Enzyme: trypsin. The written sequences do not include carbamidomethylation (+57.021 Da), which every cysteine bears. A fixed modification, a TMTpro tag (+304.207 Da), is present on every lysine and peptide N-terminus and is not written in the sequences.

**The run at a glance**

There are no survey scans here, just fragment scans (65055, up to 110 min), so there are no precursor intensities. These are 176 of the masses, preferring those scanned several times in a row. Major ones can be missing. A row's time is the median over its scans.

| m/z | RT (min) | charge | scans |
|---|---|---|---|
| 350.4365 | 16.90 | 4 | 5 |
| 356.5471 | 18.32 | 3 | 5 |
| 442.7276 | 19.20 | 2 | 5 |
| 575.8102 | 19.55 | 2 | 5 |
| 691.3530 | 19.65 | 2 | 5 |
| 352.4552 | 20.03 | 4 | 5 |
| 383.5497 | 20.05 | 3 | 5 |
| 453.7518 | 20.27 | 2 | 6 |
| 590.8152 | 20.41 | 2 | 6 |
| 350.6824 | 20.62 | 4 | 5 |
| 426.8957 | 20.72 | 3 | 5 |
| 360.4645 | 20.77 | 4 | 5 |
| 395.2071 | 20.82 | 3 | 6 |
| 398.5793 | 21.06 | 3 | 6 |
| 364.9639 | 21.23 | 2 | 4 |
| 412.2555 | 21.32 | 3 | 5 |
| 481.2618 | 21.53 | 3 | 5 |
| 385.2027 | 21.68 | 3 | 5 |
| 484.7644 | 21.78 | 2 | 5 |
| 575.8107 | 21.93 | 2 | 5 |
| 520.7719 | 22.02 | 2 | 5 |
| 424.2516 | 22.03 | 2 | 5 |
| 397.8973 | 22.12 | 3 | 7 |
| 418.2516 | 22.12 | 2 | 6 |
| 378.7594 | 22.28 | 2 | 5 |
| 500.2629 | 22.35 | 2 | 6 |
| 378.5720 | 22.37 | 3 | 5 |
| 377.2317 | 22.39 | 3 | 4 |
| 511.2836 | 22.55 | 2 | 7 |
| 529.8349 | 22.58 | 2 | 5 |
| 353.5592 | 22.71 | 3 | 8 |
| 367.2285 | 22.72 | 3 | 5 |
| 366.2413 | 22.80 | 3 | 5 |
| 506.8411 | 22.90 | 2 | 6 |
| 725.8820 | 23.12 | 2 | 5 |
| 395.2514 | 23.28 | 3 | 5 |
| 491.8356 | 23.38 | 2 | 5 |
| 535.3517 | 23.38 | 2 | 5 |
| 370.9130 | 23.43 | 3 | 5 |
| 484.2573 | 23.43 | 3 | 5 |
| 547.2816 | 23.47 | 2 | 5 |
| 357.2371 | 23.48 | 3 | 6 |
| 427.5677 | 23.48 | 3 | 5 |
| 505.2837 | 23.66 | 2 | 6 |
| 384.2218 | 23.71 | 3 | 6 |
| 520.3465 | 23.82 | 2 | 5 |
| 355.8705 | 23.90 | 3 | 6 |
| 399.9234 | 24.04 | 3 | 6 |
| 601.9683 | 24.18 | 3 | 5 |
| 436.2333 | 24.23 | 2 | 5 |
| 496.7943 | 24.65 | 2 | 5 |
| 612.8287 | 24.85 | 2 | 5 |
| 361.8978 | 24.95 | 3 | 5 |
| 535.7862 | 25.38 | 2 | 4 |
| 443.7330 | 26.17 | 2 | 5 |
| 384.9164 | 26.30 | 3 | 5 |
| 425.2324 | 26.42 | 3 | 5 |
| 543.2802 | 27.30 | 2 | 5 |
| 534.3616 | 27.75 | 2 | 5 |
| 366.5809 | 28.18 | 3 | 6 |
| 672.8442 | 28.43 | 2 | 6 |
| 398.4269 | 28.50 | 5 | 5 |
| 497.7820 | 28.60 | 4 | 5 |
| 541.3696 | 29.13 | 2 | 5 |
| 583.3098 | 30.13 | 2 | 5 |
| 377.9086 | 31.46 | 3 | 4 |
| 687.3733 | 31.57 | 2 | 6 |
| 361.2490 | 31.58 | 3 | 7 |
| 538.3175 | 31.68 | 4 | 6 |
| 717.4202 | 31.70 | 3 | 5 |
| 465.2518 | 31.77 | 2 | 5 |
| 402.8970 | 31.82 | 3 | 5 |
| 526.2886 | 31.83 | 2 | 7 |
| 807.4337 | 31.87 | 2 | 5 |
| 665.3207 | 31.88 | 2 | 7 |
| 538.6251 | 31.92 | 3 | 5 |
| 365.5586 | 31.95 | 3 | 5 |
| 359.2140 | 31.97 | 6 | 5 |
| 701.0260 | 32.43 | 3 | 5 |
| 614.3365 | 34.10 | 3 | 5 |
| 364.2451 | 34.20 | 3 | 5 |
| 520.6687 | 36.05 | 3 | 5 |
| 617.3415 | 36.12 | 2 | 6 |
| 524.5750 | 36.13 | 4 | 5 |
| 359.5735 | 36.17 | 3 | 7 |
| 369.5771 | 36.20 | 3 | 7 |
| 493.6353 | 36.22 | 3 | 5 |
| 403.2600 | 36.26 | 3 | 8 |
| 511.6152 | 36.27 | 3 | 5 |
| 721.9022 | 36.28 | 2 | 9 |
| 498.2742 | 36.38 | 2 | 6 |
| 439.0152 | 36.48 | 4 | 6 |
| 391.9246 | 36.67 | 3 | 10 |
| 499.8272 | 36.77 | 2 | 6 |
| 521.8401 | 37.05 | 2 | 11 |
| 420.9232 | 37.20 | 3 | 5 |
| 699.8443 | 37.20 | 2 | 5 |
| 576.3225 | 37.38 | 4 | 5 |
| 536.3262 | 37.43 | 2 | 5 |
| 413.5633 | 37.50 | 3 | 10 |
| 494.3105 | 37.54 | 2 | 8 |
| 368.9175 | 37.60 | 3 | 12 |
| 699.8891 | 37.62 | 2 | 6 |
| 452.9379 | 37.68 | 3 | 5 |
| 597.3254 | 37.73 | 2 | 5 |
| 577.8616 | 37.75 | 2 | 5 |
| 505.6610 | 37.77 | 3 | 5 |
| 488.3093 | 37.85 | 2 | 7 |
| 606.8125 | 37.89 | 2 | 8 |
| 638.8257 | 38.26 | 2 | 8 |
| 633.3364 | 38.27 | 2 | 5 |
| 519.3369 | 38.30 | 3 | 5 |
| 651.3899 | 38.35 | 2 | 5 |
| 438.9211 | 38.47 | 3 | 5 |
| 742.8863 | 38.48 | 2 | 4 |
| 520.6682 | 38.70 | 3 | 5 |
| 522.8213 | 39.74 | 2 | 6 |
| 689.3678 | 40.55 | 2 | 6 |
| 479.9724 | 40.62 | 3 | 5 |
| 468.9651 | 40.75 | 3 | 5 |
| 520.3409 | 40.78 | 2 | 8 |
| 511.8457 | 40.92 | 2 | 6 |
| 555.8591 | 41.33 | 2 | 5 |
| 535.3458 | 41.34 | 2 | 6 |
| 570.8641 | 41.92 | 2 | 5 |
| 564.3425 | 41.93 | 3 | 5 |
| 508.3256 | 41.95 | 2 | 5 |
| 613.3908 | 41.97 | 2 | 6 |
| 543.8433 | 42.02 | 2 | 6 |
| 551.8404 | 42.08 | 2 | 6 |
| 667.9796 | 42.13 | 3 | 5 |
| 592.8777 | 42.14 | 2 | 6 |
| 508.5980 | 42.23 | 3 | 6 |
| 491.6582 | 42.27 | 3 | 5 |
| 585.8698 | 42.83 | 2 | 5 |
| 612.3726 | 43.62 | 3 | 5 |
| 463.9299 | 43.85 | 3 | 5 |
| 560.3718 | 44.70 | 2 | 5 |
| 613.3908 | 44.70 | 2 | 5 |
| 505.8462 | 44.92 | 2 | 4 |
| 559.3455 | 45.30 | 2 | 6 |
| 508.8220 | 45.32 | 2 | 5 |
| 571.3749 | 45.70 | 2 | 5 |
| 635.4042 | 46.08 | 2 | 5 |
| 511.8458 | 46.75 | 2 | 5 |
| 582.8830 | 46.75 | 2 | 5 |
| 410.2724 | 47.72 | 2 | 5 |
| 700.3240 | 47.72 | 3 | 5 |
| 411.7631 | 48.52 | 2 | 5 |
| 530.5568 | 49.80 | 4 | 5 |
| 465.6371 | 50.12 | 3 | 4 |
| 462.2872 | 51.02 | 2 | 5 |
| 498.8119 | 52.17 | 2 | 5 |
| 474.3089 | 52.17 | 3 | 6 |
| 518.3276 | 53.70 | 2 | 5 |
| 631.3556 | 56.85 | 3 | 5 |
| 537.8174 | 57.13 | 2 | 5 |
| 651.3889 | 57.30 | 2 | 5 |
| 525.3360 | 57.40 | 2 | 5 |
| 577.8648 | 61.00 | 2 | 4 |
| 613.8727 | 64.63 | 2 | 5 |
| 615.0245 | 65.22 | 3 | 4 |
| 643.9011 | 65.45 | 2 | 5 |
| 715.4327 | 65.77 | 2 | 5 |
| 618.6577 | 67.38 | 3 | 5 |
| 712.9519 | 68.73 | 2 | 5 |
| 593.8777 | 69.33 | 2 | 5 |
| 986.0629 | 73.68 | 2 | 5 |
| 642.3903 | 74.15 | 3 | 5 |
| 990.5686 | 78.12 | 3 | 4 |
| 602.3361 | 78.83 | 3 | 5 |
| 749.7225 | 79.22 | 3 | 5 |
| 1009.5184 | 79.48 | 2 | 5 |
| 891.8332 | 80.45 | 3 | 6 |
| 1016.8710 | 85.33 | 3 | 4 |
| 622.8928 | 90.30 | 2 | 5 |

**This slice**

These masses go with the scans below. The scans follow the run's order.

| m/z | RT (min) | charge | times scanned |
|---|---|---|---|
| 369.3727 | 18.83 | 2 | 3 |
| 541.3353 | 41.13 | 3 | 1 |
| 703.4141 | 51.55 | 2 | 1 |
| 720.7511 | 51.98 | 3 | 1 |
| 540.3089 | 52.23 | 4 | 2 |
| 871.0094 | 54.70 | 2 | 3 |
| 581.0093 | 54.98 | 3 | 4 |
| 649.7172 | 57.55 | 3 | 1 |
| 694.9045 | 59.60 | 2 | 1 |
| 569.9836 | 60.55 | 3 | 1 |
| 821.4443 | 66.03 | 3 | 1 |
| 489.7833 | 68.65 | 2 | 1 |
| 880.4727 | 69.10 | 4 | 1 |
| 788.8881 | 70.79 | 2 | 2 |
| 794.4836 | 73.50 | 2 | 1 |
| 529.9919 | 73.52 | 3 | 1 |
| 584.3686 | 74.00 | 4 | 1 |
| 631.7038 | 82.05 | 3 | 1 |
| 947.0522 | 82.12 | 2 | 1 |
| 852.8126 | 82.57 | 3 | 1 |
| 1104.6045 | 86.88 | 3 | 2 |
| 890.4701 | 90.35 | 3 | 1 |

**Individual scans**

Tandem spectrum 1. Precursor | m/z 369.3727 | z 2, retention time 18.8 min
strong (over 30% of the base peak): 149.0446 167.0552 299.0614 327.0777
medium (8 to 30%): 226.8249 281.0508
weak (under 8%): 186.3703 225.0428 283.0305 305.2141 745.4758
Peptide call: none found

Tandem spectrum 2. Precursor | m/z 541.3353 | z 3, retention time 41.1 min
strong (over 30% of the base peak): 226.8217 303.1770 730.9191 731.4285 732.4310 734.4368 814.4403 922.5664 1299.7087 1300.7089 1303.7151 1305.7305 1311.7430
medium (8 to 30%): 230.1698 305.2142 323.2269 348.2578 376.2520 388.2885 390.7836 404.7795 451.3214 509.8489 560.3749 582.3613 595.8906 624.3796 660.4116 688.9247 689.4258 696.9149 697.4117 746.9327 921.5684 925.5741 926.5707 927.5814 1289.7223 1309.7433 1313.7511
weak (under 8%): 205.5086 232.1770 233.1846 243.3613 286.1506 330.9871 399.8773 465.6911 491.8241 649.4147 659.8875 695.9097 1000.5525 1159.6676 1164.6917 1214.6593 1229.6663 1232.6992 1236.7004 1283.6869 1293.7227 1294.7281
Peptide call: AKPLTAEGAR, high, 99%
Assigned peaks: 814.4403: y8; 303.1770: y3; 404.7795: b2++; 305.2142: intact tag; 376.2520: b1; 689.4258: b8++ 13C; 595.8906: b6++; 660.4116: b7++; 688.9247: b8++; 509.8489: b4++; 560.3749: b5++; 348.2578: a1; 286.1506: y3-NH3

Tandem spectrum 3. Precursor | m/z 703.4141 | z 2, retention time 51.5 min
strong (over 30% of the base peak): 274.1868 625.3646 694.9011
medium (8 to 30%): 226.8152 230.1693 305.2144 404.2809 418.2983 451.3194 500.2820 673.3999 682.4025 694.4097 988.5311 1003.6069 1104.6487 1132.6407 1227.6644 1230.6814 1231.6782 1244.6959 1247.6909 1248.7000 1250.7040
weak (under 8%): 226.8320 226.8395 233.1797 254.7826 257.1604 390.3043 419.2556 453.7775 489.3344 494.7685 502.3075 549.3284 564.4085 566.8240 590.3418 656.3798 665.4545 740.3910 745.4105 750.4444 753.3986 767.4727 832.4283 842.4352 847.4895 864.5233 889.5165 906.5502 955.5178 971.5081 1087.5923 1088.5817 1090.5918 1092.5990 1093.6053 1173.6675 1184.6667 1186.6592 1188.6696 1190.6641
Peptide call: IAFNRPEVR, high, 99%
Assigned peaks: 694.9011: precursor-NH3++; 274.1868: y2; 1132.6407: b7; 694.4097: precursor-H2O++; 500.2820: y4; 1104.6487: a7; 1003.6069: b6; 418.2983: b1; 305.2144: intact tag; 988.5311: y8; 906.5502: b5; 566.8240: b7++; 502.3075: b6++; 971.5081: y8-NH3; 489.3344: b2; 889.5165: b5-NH3; 750.4444: b4; 753.3986: y6-NH3; 453.7775: b5++; 390.3043: a1; 257.1604: y2-NH3; 656.3798: y5; 494.7685: y8++

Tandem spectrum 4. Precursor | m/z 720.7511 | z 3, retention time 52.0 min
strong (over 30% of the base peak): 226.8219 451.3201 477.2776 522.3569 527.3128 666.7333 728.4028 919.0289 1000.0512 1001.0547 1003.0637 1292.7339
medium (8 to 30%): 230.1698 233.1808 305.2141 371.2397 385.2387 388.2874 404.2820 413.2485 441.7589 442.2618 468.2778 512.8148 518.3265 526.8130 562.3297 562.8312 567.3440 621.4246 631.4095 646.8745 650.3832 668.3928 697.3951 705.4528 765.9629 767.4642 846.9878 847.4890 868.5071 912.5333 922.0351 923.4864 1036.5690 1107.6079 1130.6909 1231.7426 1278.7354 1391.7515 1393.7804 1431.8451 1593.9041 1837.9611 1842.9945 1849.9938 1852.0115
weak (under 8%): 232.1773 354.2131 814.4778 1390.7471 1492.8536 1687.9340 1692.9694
Peptide call: VNIHGGAVAIGHPIGASGAR as its M+2 isotope, fairly high, 90%
Assigned peaks: 728.4028: y8; 477.2776: b7++; 527.3128: b8++ 13C; 562.8312: b9++ 13C; 562.3297: b9++; 442.2618: b6++ 13C; 526.8130: b8++; 305.2141: intact tag; 631.4095: b3; 441.7589: b6++; 518.3265: b2; 404.2820: b1; 1391.7515: y16 13C; 413.2485: b5++; 1390.7471: y16

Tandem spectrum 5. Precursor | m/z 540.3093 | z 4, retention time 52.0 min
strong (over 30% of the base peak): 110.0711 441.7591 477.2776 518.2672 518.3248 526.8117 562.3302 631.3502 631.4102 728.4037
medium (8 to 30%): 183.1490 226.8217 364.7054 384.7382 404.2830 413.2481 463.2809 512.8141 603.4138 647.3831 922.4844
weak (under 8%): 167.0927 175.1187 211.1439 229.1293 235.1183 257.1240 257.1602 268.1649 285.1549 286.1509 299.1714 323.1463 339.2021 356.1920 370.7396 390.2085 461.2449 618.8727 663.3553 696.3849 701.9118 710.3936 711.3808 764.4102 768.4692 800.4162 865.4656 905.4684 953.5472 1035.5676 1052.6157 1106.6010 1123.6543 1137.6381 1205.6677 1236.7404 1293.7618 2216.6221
Peptide call: VNIHGGAVAIGHPIGASGAR, high, 99%
Assigned peaks: 728.4037: y8; 477.2776: b7++; 110.0711: imm H; 518.2672: y6; 562.3302: b9++; 526.8117: b8++; 518.3248: b2; 631.4102: b3; 441.7591: b6++; 631.3502: y7; 183.1490: internal PI-CO; 384.7382: b4++; 603.4138: a3; 922.4844: y10; 364.7054: y8++; 647.3831: b11++; 413.2481: b5++; 404.2830: b1; 175.1187: y1; 768.4692: b4; 711.3808: y8-NH3; 1035.5676: y11; 1106.6010: y12; 618.8727: b10++; 865.4656: y9; 356.1920: y8-NH3++; 390.2085: y4; 710.3936: y8-H2O; 461.2449: y5; 211.1439: internal PI; 323.1463: internal HGGA; 764.4102: y17++; 953.5472: b7; 339.2021: internal PIGA; 1293.7618: b11; 285.1549: internal GGAV; 286.1509: y3-NH3; 268.1649: internal PIG; 1123.6543: b9; 1052.6157: b8; 299.1714: internal GAVA; 229.1293: y2-NH3; 235.1183: internal HP; 1205.6677: y13; 1236.7404: b10

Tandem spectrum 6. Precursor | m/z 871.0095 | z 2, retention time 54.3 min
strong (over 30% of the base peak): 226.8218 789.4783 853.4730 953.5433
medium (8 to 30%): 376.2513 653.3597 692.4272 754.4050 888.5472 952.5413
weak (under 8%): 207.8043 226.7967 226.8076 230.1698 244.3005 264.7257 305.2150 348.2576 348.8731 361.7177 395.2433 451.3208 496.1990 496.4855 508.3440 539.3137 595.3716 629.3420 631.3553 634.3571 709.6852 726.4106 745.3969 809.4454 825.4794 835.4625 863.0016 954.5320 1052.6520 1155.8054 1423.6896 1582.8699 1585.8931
Peptide call: AYNTVVPPSGK, high, 99%
Assigned peaks: 789.4783: y5; 953.5433: b6 13C; 853.4730: b5; 952.5413: b6; 754.4050: b4; 376.2513: b1; 692.4272: y4; 653.3597: b3; 888.5472: y6; 539.3137: b2; 835.4625: b5-H2O; 305.2150: intact tag; 825.4794: a5; 595.3716: y3; 348.2576: a1; 508.3440: y2; 451.3208: y1; 726.4106: a4; 395.2433: y5++

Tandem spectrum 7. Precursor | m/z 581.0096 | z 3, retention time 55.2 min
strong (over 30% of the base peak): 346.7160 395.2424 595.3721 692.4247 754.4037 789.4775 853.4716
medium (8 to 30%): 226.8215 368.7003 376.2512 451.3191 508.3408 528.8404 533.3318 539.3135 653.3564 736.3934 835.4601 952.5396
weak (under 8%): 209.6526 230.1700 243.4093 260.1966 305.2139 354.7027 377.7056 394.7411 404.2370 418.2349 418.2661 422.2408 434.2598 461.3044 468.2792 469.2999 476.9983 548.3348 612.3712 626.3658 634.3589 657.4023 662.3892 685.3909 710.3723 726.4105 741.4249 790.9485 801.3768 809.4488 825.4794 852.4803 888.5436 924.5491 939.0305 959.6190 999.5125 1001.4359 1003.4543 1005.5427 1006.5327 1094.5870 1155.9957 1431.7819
The same neutral mass as scan 6, at another charge. Shared peaks include that scan's b6, y1, y2, y3, y4, y5, y5++ and y6.
Peptide call: AYNTVVPPSGK, high, 99%
Assigned peaks: 395.2424: y5++; 789.4775: y5; 754.4037: b4; 692.4247: y4; 346.7160: y4++; 853.4716: b5; 595.3721: y3; 736.3934: b4-H2O; 653.3564: b3; 539.3135: b2; 952.5396: b6; 508.3408: y2; 376.2512: b1; 451.3191: y1; 835.4601: b5-H2O; 825.4794: a5; 305.2139: intact tag; 726.4105: a4; 924.5491: a6; 888.5436: y6

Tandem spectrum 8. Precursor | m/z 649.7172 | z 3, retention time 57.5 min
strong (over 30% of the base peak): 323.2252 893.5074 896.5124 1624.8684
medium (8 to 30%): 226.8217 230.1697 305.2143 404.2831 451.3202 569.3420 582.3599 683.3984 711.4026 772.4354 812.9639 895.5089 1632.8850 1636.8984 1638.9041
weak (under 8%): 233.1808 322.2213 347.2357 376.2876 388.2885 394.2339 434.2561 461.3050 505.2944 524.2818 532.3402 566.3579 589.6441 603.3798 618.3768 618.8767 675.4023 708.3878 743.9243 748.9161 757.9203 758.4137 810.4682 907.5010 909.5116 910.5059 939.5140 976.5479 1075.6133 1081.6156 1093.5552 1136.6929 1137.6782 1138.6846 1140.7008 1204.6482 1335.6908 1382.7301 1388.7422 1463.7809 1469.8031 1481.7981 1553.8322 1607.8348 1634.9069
Peptide call: EKELQEMK, low, 50%
Assigned peaks: 305.2143: intact tag; 451.3202: y1; 711.4026: y3; 582.3599: y2; 683.3984: b6++; 618.8767: b5++; 434.2561: b1; 748.9161: b7++

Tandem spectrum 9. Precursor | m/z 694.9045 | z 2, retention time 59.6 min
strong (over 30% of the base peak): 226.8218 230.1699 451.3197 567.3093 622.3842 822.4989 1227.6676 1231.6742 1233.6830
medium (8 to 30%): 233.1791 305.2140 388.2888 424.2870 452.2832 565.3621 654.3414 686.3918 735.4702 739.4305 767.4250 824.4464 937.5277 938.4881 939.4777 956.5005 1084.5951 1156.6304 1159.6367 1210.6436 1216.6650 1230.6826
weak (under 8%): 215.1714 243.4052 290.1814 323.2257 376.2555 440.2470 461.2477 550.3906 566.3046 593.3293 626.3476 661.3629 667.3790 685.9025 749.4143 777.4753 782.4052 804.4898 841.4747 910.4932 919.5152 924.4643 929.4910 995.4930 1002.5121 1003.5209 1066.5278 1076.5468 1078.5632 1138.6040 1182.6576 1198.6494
Peptide call: FDSLGNK, high, 99%
Assigned peaks: 567.3093: b2; 622.3842: y3; 822.4989: y5; 451.3197: y1; 767.4250: b4; 937.5277: y6; 654.3414: b3; 938.4881: b6; 452.2832: b1; 305.2140: intact tag; 565.3621: y2; 824.4464: b5; 735.4702: y4; 739.4305: a4; 686.3918: precursor-NH3++; 424.2870: a1; 749.4143: b4-H2O; 685.9025: precursor-H2O++; 910.4932: a6; 626.3476: a3; 919.5152: y6-H2O; 804.4898: y5-H2O

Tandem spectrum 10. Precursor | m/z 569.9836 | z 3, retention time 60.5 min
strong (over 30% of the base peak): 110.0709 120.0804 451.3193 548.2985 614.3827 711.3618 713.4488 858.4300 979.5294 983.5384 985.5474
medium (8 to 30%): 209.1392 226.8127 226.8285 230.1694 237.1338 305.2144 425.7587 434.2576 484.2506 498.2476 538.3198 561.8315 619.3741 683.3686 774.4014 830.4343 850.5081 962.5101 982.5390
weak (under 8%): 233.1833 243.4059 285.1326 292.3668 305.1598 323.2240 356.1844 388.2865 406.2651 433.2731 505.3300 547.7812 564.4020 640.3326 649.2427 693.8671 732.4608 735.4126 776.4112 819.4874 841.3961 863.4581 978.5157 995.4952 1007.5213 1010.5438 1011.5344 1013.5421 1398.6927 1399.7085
Peptide call: ENYFHVYK, high, 99%
Assigned peaks: 614.3827: y2; 110.0709: imm H; 858.4300: b4; 711.3618: b3; 548.2985: b2; 451.3193: y1; 713.4488: y3; 120.0804: imm F; 498.2476: b5++; 830.4343: a4; 683.3686: a3; 305.2144: intact tag; 434.2576: b1; 850.5081: y4; 425.7587: y4++; 237.1338: internal HV; 209.1392: internal HV-CO; 995.4952: b5; 406.2651: a1; 547.7812: b6++; 841.3961: b4-NH3; 285.1326: internal FH

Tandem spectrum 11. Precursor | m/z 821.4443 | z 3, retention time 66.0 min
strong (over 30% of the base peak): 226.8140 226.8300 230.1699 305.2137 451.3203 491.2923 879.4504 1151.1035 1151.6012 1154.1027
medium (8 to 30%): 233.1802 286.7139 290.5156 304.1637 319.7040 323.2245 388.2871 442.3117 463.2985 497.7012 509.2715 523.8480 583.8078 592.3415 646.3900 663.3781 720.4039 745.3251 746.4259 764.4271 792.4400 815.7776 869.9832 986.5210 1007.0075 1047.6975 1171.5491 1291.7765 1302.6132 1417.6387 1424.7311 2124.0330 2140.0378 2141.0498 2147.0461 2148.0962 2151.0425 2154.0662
Peptide call: WTATDYEMNYKK, high, 99%
Assigned peaks: 451.3203: y1; 879.4504: b5; 491.2923: b1; 305.2137: intact tag; 815.7776: precursor-NH3+++; 1171.5491: b7; 592.3415: b2; 663.3781: b3; 463.2985: a1; 646.3900: y5++; 764.4271: b4; 792.4400: y7++; 986.5210: y11++; 1291.7765: y5; 1302.6132: b8; 523.8480: y3++; 746.4259: b4-H2O; 442.3117: y2++

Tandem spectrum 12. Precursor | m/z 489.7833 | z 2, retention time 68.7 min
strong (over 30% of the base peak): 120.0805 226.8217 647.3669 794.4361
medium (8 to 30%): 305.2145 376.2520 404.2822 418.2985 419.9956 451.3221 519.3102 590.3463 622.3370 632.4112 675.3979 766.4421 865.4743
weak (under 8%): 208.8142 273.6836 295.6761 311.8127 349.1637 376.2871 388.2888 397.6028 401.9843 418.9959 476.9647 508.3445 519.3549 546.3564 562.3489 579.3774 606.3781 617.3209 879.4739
Peptide call: no peptide assigned

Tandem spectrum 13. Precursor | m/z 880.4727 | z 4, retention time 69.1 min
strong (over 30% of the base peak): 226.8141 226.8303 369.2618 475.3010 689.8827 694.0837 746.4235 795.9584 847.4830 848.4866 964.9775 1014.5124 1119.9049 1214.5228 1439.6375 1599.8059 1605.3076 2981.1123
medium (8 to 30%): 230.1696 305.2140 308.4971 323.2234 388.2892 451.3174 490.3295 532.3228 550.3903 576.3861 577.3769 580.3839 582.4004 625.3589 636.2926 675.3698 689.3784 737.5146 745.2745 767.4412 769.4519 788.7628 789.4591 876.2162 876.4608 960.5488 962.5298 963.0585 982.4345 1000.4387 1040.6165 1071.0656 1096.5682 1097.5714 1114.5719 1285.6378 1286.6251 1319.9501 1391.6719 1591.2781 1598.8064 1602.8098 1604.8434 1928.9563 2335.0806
Peptide call: KPDNWEIVGKPQSQEAYGCMLR, fairly high, 90%
Assigned peaks: 1439.6375: y12; 369.2618: b1++; 475.3010: b3++; 689.8827: b6++; 746.4235: b7++; 694.0837: b10+++; 964.9775: y14++; 795.9584: b8++; 1014.5124: y15++; 1214.5228: y10; 876.4608: precursor-NH3++++ 13C; 737.5146: b1; 876.2162: precursor-NH3++++; 1391.6719: y21++; 625.3589: b5++; 305.2140: intact tag; 532.3228: b4++; 1040.6165: b10++; 636.2926: y5; 1928.9563: y14; 1285.6378: y19++; 1071.0656: y16++; 490.3295: internal GK

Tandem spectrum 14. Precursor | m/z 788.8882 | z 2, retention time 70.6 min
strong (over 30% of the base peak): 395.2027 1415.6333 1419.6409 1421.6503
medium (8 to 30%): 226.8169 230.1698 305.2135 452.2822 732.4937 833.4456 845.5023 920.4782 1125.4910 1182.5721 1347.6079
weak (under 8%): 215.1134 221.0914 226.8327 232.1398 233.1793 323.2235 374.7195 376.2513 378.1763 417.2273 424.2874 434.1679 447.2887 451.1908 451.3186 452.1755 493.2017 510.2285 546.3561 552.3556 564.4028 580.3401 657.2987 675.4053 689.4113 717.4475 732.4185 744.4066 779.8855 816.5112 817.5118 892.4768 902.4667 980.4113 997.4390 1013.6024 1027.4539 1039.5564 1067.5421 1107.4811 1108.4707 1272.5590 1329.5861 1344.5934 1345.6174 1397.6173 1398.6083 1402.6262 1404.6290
Peptide call: FQD(-h2o)VGSFDYGR, fairly high, 85%
Assigned peaks: 395.2027: y3; 1182.5721: b8; 452.2822: b1; 920.4782: b6; 1125.4910: y10; 305.2135: intact tag; 833.4456: b5; 424.2874: a1; 378.1763: y3-NH3; 997.4390: y9; 215.1134: y2-NH3; 779.8855: precursor-H2O++; 510.2285: y4; 493.2017: y4-NH3; 232.1398: y2; 1108.4707: y10-NH3; 657.2987: y5; 902.4667: b6-H2O; 1067.5421: b7; 580.3401: b2; 1039.5564: a7; 221.0914: internal YG; 1107.4811: y10-H2O; 892.4768: a6; 980.4113: y9-NH3

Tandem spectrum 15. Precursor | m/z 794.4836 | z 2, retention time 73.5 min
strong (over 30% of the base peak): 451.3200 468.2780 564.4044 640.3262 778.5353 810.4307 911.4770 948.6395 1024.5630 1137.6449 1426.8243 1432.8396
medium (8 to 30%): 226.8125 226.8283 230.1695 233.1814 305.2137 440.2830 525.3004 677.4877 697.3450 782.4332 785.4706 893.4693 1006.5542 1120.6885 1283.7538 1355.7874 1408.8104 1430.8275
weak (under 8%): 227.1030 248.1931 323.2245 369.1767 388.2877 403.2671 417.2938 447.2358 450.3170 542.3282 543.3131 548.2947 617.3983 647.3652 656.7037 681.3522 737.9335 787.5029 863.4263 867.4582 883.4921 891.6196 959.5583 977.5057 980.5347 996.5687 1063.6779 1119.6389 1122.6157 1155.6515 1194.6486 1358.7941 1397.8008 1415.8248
Peptide call: YGDGITLIK, high, 99%
Assigned peaks: 451.3200: y1; 640.3262: b3; 778.5353: y4; 1137.6449: b8; 810.4307: b5; 948.6395: y6; 564.4044: y2; 1024.5630: b7; 911.4770: b6; 468.2780: b1; 1120.6885: y8; 677.4877: y3; 697.3450: b4; 305.2137: intact tag; 1006.5542: b7-H2O; 782.4332: a5; 440.2830: a1; 893.4693: b6-H2O; 785.4706: precursor-H2O++; 525.3004: b2; 996.5687: a7; 891.6196: y5; 1119.6389: b8-H2O

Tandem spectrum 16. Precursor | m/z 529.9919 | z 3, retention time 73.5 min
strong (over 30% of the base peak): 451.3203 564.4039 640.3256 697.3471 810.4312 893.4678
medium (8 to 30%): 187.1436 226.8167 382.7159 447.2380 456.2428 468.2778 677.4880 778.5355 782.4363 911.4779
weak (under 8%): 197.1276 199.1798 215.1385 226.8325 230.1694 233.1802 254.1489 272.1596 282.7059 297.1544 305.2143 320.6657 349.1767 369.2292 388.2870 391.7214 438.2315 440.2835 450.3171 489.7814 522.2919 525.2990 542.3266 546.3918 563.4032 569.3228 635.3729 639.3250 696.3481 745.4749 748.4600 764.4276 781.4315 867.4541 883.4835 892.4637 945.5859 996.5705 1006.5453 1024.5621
The same neutral mass as scan 15, at another charge and at about the same time. The peaks in common include scan 15's b4, b5, b6, b7, y1, y2, y3 and y4.
Peptide call: YGDGITLIK, high, 99%
Assigned peaks: 451.3203: y1; 697.3471: b4; 564.4039: y2; 893.4678: b6-H2O; 640.3256: b3; 810.4312: b5; 911.4779: b6; 187.1436: internal IT-CO; 677.4880: y3; 782.4363: a5; 468.2778: b1; 778.5355: y4; 525.2990: b2; 215.1385: internal IT; 305.2143: intact tag; 1024.5621: b7; 254.1489: internal GIT-H2O; 197.1276: internal IT-H2O; 1006.5453: b7-H2O; 440.2835: a1; 272.1596: internal GIT; 883.4835: a6; 282.7059: y2++; 996.5705: a7; 546.3918: y2-H2O

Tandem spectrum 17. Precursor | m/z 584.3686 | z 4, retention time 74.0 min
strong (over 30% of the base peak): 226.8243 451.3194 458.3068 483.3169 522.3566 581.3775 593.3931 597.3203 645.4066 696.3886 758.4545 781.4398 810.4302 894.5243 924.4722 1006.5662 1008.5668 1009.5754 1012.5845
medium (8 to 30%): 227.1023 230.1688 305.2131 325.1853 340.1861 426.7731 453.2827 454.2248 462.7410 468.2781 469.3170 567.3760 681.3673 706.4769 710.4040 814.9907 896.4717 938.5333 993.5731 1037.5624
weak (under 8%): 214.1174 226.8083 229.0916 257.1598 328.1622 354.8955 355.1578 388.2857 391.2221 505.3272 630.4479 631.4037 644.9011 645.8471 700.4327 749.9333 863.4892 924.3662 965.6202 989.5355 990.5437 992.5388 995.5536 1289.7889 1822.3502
Peptide call: DKIPVQPELLAAK, high, 99%
Assigned peaks: 645.4066: b6++; 483.3169: b3++; 581.3775: b5++; 758.4545: b8++; 522.3566: y2; 593.3931: y3; 451.3194: y1; 305.2131: intact tag; 706.4769: y4; 340.1861: internal PEL; 426.7731: b2++; 325.1853: internal PVQ; 814.9907: b9++; 505.3272: y2-NH3; 749.9333: b8-NH3++; 965.6202: b3; 355.1578: internal QPE
Probable second peptide in the scan: YLEALVR, 2+, precursor 584.36. Ions: 458.3068: y4; 700.4327: y6; 710.4040: b3; 781.4398: b4; 894.5243: b5

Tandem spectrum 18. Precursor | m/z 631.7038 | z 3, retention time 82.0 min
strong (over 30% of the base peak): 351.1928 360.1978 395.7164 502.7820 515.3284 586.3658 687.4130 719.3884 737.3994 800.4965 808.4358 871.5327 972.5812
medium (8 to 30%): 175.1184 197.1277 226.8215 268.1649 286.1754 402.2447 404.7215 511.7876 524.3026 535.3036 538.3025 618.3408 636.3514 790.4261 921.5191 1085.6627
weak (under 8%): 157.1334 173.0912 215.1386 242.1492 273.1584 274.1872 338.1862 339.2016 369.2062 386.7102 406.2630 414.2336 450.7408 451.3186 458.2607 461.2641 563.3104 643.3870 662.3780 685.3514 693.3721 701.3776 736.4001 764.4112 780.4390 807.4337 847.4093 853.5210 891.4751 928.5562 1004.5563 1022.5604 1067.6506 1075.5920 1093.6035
Peptide call: TETTALTAITALQVR, high, 99%
Assigned peaks: 687.4130: y6; 808.4358: b5; 800.4965: y7; 737.3994: b4; 586.3658: y5; 871.5327: y8; 972.5812: y9; 719.3884: b4-H2O; 515.3284: y4; 636.3514: b3; 921.5191: b6; 535.3036: b2; 268.1649: internal TAL-H2O; 790.4261: b5-H2O; 618.3408: b3-H2O; 175.1184: y1; 402.2447: y3; 197.1277: internal LT-H2O; 1085.6627: y10; 286.1754: internal TAL; 780.4390: a5; 274.1872: y2; 215.1386: internal LT; 406.2630: b1; 1075.5920: b8-H2O; 1004.5563: b7-H2O; 173.0912: internal TA; 1093.6035: b8; 1022.5604: b7; 242.1492: internal LQ; 414.2336: internal TALQ; 1067.6506: y10-H2O; 853.5210: y8-H2O

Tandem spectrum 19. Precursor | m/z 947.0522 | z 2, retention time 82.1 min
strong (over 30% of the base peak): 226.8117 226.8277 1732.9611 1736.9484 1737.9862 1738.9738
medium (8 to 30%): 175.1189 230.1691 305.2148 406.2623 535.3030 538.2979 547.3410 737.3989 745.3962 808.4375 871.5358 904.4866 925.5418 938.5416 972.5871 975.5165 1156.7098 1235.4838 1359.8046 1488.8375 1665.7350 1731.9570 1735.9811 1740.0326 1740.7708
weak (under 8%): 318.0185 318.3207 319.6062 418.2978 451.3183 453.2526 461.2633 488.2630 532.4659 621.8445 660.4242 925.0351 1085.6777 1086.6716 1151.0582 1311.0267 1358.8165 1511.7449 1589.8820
Same neutral mass as scan 18, at another charge and at about the same time. Shared peaks include scan 18's b1, b2, b4, b5, y1, y8, y9 and y10.
Peptide call: TETTALTAITALQVR, fairly high, 90%
Assigned peaks: 406.2623: b1; 305.2148: intact tag; 808.4375: b5; 175.1189: y1; 737.3989: b4; 938.5416: precursor-NH3++; 535.3030: b2; 871.5358: y8; 972.5871: y9; 1156.7098: y11; 1358.8165: y13; 1086.6716: y10 13C; 1085.6777: y10

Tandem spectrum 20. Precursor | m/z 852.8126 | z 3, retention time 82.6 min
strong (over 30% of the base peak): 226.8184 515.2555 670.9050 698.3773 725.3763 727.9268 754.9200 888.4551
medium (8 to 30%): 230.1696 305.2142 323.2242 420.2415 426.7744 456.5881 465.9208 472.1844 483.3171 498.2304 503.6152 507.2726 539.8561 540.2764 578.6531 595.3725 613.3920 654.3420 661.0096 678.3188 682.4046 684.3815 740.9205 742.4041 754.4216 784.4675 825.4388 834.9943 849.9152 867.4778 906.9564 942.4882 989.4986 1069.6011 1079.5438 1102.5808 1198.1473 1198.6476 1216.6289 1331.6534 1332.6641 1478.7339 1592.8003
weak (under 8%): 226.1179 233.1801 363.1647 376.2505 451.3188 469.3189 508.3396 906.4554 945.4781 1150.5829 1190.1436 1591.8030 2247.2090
Peptide call: DKILFDNLTPLYPNER, high, 99%
Assigned peaks: 888.4551: y7; 727.9268: b7++; 670.9050: b6++; 515.2555: y4; 1216.6289: y10; 483.3171: b3++; 989.4986: y8; 784.4675: b8++; 539.8561: b4++; 834.9943: b9++; 678.3188: y5; 420.2415: b1; 498.2304: y4-NH3; 1478.7339: y12; 426.7744: b2++; 1592.8003: y13 13C; 1102.5808: y9; 305.2142: intact tag; 613.3920: b5++; 1332.6641: y11 13C; 1331.6534: y11; 1591.8030: y13

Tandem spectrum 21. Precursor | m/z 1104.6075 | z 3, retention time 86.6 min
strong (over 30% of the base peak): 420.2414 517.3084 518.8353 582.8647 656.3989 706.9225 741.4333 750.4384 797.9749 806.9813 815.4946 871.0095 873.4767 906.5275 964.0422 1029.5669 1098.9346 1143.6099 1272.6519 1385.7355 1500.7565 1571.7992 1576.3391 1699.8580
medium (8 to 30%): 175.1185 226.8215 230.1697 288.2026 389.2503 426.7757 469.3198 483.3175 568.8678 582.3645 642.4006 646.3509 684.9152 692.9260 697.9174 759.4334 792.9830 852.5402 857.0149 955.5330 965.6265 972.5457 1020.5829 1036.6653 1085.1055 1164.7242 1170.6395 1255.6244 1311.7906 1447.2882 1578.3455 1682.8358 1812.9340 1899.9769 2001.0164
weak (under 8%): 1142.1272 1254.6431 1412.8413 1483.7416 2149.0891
Peptide call: DKLAQFTSLQADLENGVNLEQTIR, high, 99%
Assigned peaks: 750.4384: b8++; 871.0095: b10++; 582.8647: b5++; 964.0422: b12++; 706.9225: b7++; 1143.6099: y10; 656.3989: b6++; 1571.7992: y14; 797.9749: b9-H2O++; 1385.7355: y12; 1272.6519: y11; 806.9813: b9++; 1029.5669: y9; 1500.7565: y13; 873.4767: y7; 518.8353: b4++; 1699.8580: y15; 517.3084: y4; 420.2414: b1; 906.5275: b11++; 1098.9346: precursor-NH3+++; 483.3175: b3++; 646.3509: y5; 759.4334: y6; 175.1185: y1; 697.9174: b7-H2O++; 1899.9769: y17; 1036.6653: b4; 1085.1055: b14++; 965.6265: b3; 1164.7242: b5; 972.5457: y8; 1682.8358: y15-NH3; 389.2503: y3; 1020.5829: b13++; 1311.7906: b6; 1812.9340: y16; 2001.0164: y18; 852.5402: b2; 426.7757: b2++; 1170.6395: b16++; 288.2026: y2; 1255.6244: y11-NH3; 1142.1272: b15++; 1412.8413: b7; 1254.6431: y11-H2O; 1483.7416: y13-NH3

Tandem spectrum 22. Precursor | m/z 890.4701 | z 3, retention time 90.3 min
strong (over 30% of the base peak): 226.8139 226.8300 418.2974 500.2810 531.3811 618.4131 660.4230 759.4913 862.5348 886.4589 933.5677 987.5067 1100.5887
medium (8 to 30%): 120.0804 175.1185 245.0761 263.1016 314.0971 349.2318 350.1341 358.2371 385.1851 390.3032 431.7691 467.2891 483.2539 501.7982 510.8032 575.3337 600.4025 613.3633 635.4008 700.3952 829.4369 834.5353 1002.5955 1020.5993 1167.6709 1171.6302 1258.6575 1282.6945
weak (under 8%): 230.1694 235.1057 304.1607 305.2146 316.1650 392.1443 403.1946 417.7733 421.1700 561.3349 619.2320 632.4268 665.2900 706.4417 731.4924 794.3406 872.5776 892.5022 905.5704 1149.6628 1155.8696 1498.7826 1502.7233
Peptide call: LLSPFASFDESALTGESIPVER, high, 99%
Assigned peaks: 500.2810: y4; 618.4131: b3; 418.2974: b1; 531.3811: b2; 886.4589: y8; 987.5067: y9; 933.5677: b6; 862.5348: b5; 1100.5887: y10; 700.3952: y6; 1020.5993: b7; 600.4025: b3-H2O; 1002.5955: b7-H2O; 483.2539: y4-NH3; 120.0804: imm F; 1258.6575: y12; 175.1185: y1; 829.4369: y7; 390.3032: a1; 613.3633: y5; 834.5353: a5; 1167.6709: b8; 263.1016: internal FD; 1282.6945: b9; 1171.6302: y11; 245.0761: internal DE; 350.1341: internal SFD; 316.1650: internal PFA; 665.2900: internal PFASFD; 304.1607: y2; 235.1057: internal SF; 1149.6628: b8-H2O; 305.2146: intact tag; 1502.7233: y14; 392.1443: internal FDE; 403.1946: internal SPFA; 421.1700: internal ASFD; 905.5704: a6; 1498.7826: b11

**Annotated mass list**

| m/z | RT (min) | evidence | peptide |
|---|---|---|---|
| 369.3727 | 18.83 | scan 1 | no label |
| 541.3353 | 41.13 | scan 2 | AKPLTAEGAR |
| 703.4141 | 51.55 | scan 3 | IAFNRPEVR |
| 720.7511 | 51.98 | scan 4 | VNIHGGAVAIGHPIGASGAR as its M+2 isotope |
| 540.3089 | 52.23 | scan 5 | VNIHGGAVAIGHPIGASGAR |
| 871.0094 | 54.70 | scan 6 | AYNTVVPPSGK |
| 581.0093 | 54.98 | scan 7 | AYNTVVPPSGK |
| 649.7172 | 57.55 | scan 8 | EKELQEMK (uncertain) |
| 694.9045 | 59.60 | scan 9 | FDSLGNK |
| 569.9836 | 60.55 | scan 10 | ENYFHVYK |
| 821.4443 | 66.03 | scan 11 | WTATDYEMNYKK |
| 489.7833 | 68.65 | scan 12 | no label |
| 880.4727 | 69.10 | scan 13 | KPDNWEIVGKPQSQEAYGCMLR |
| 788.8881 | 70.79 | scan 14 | FQD(-h2o)VGSFDYGR |
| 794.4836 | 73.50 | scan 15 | YGDGITLIK |
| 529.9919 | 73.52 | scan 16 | YGDGITLIK |
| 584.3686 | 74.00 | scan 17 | DKIPVQPELLAAK |
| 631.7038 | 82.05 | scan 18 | TETTALTAITALQVR |
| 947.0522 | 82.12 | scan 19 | TETTALTAITALQVR |
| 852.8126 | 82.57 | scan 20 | DKILFDNLTPLYPNER |
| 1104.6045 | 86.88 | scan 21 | DKLAQFTSLQADLENGVNLEQTIR |
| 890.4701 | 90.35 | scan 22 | LLSPFASFDESALTGESIPVER |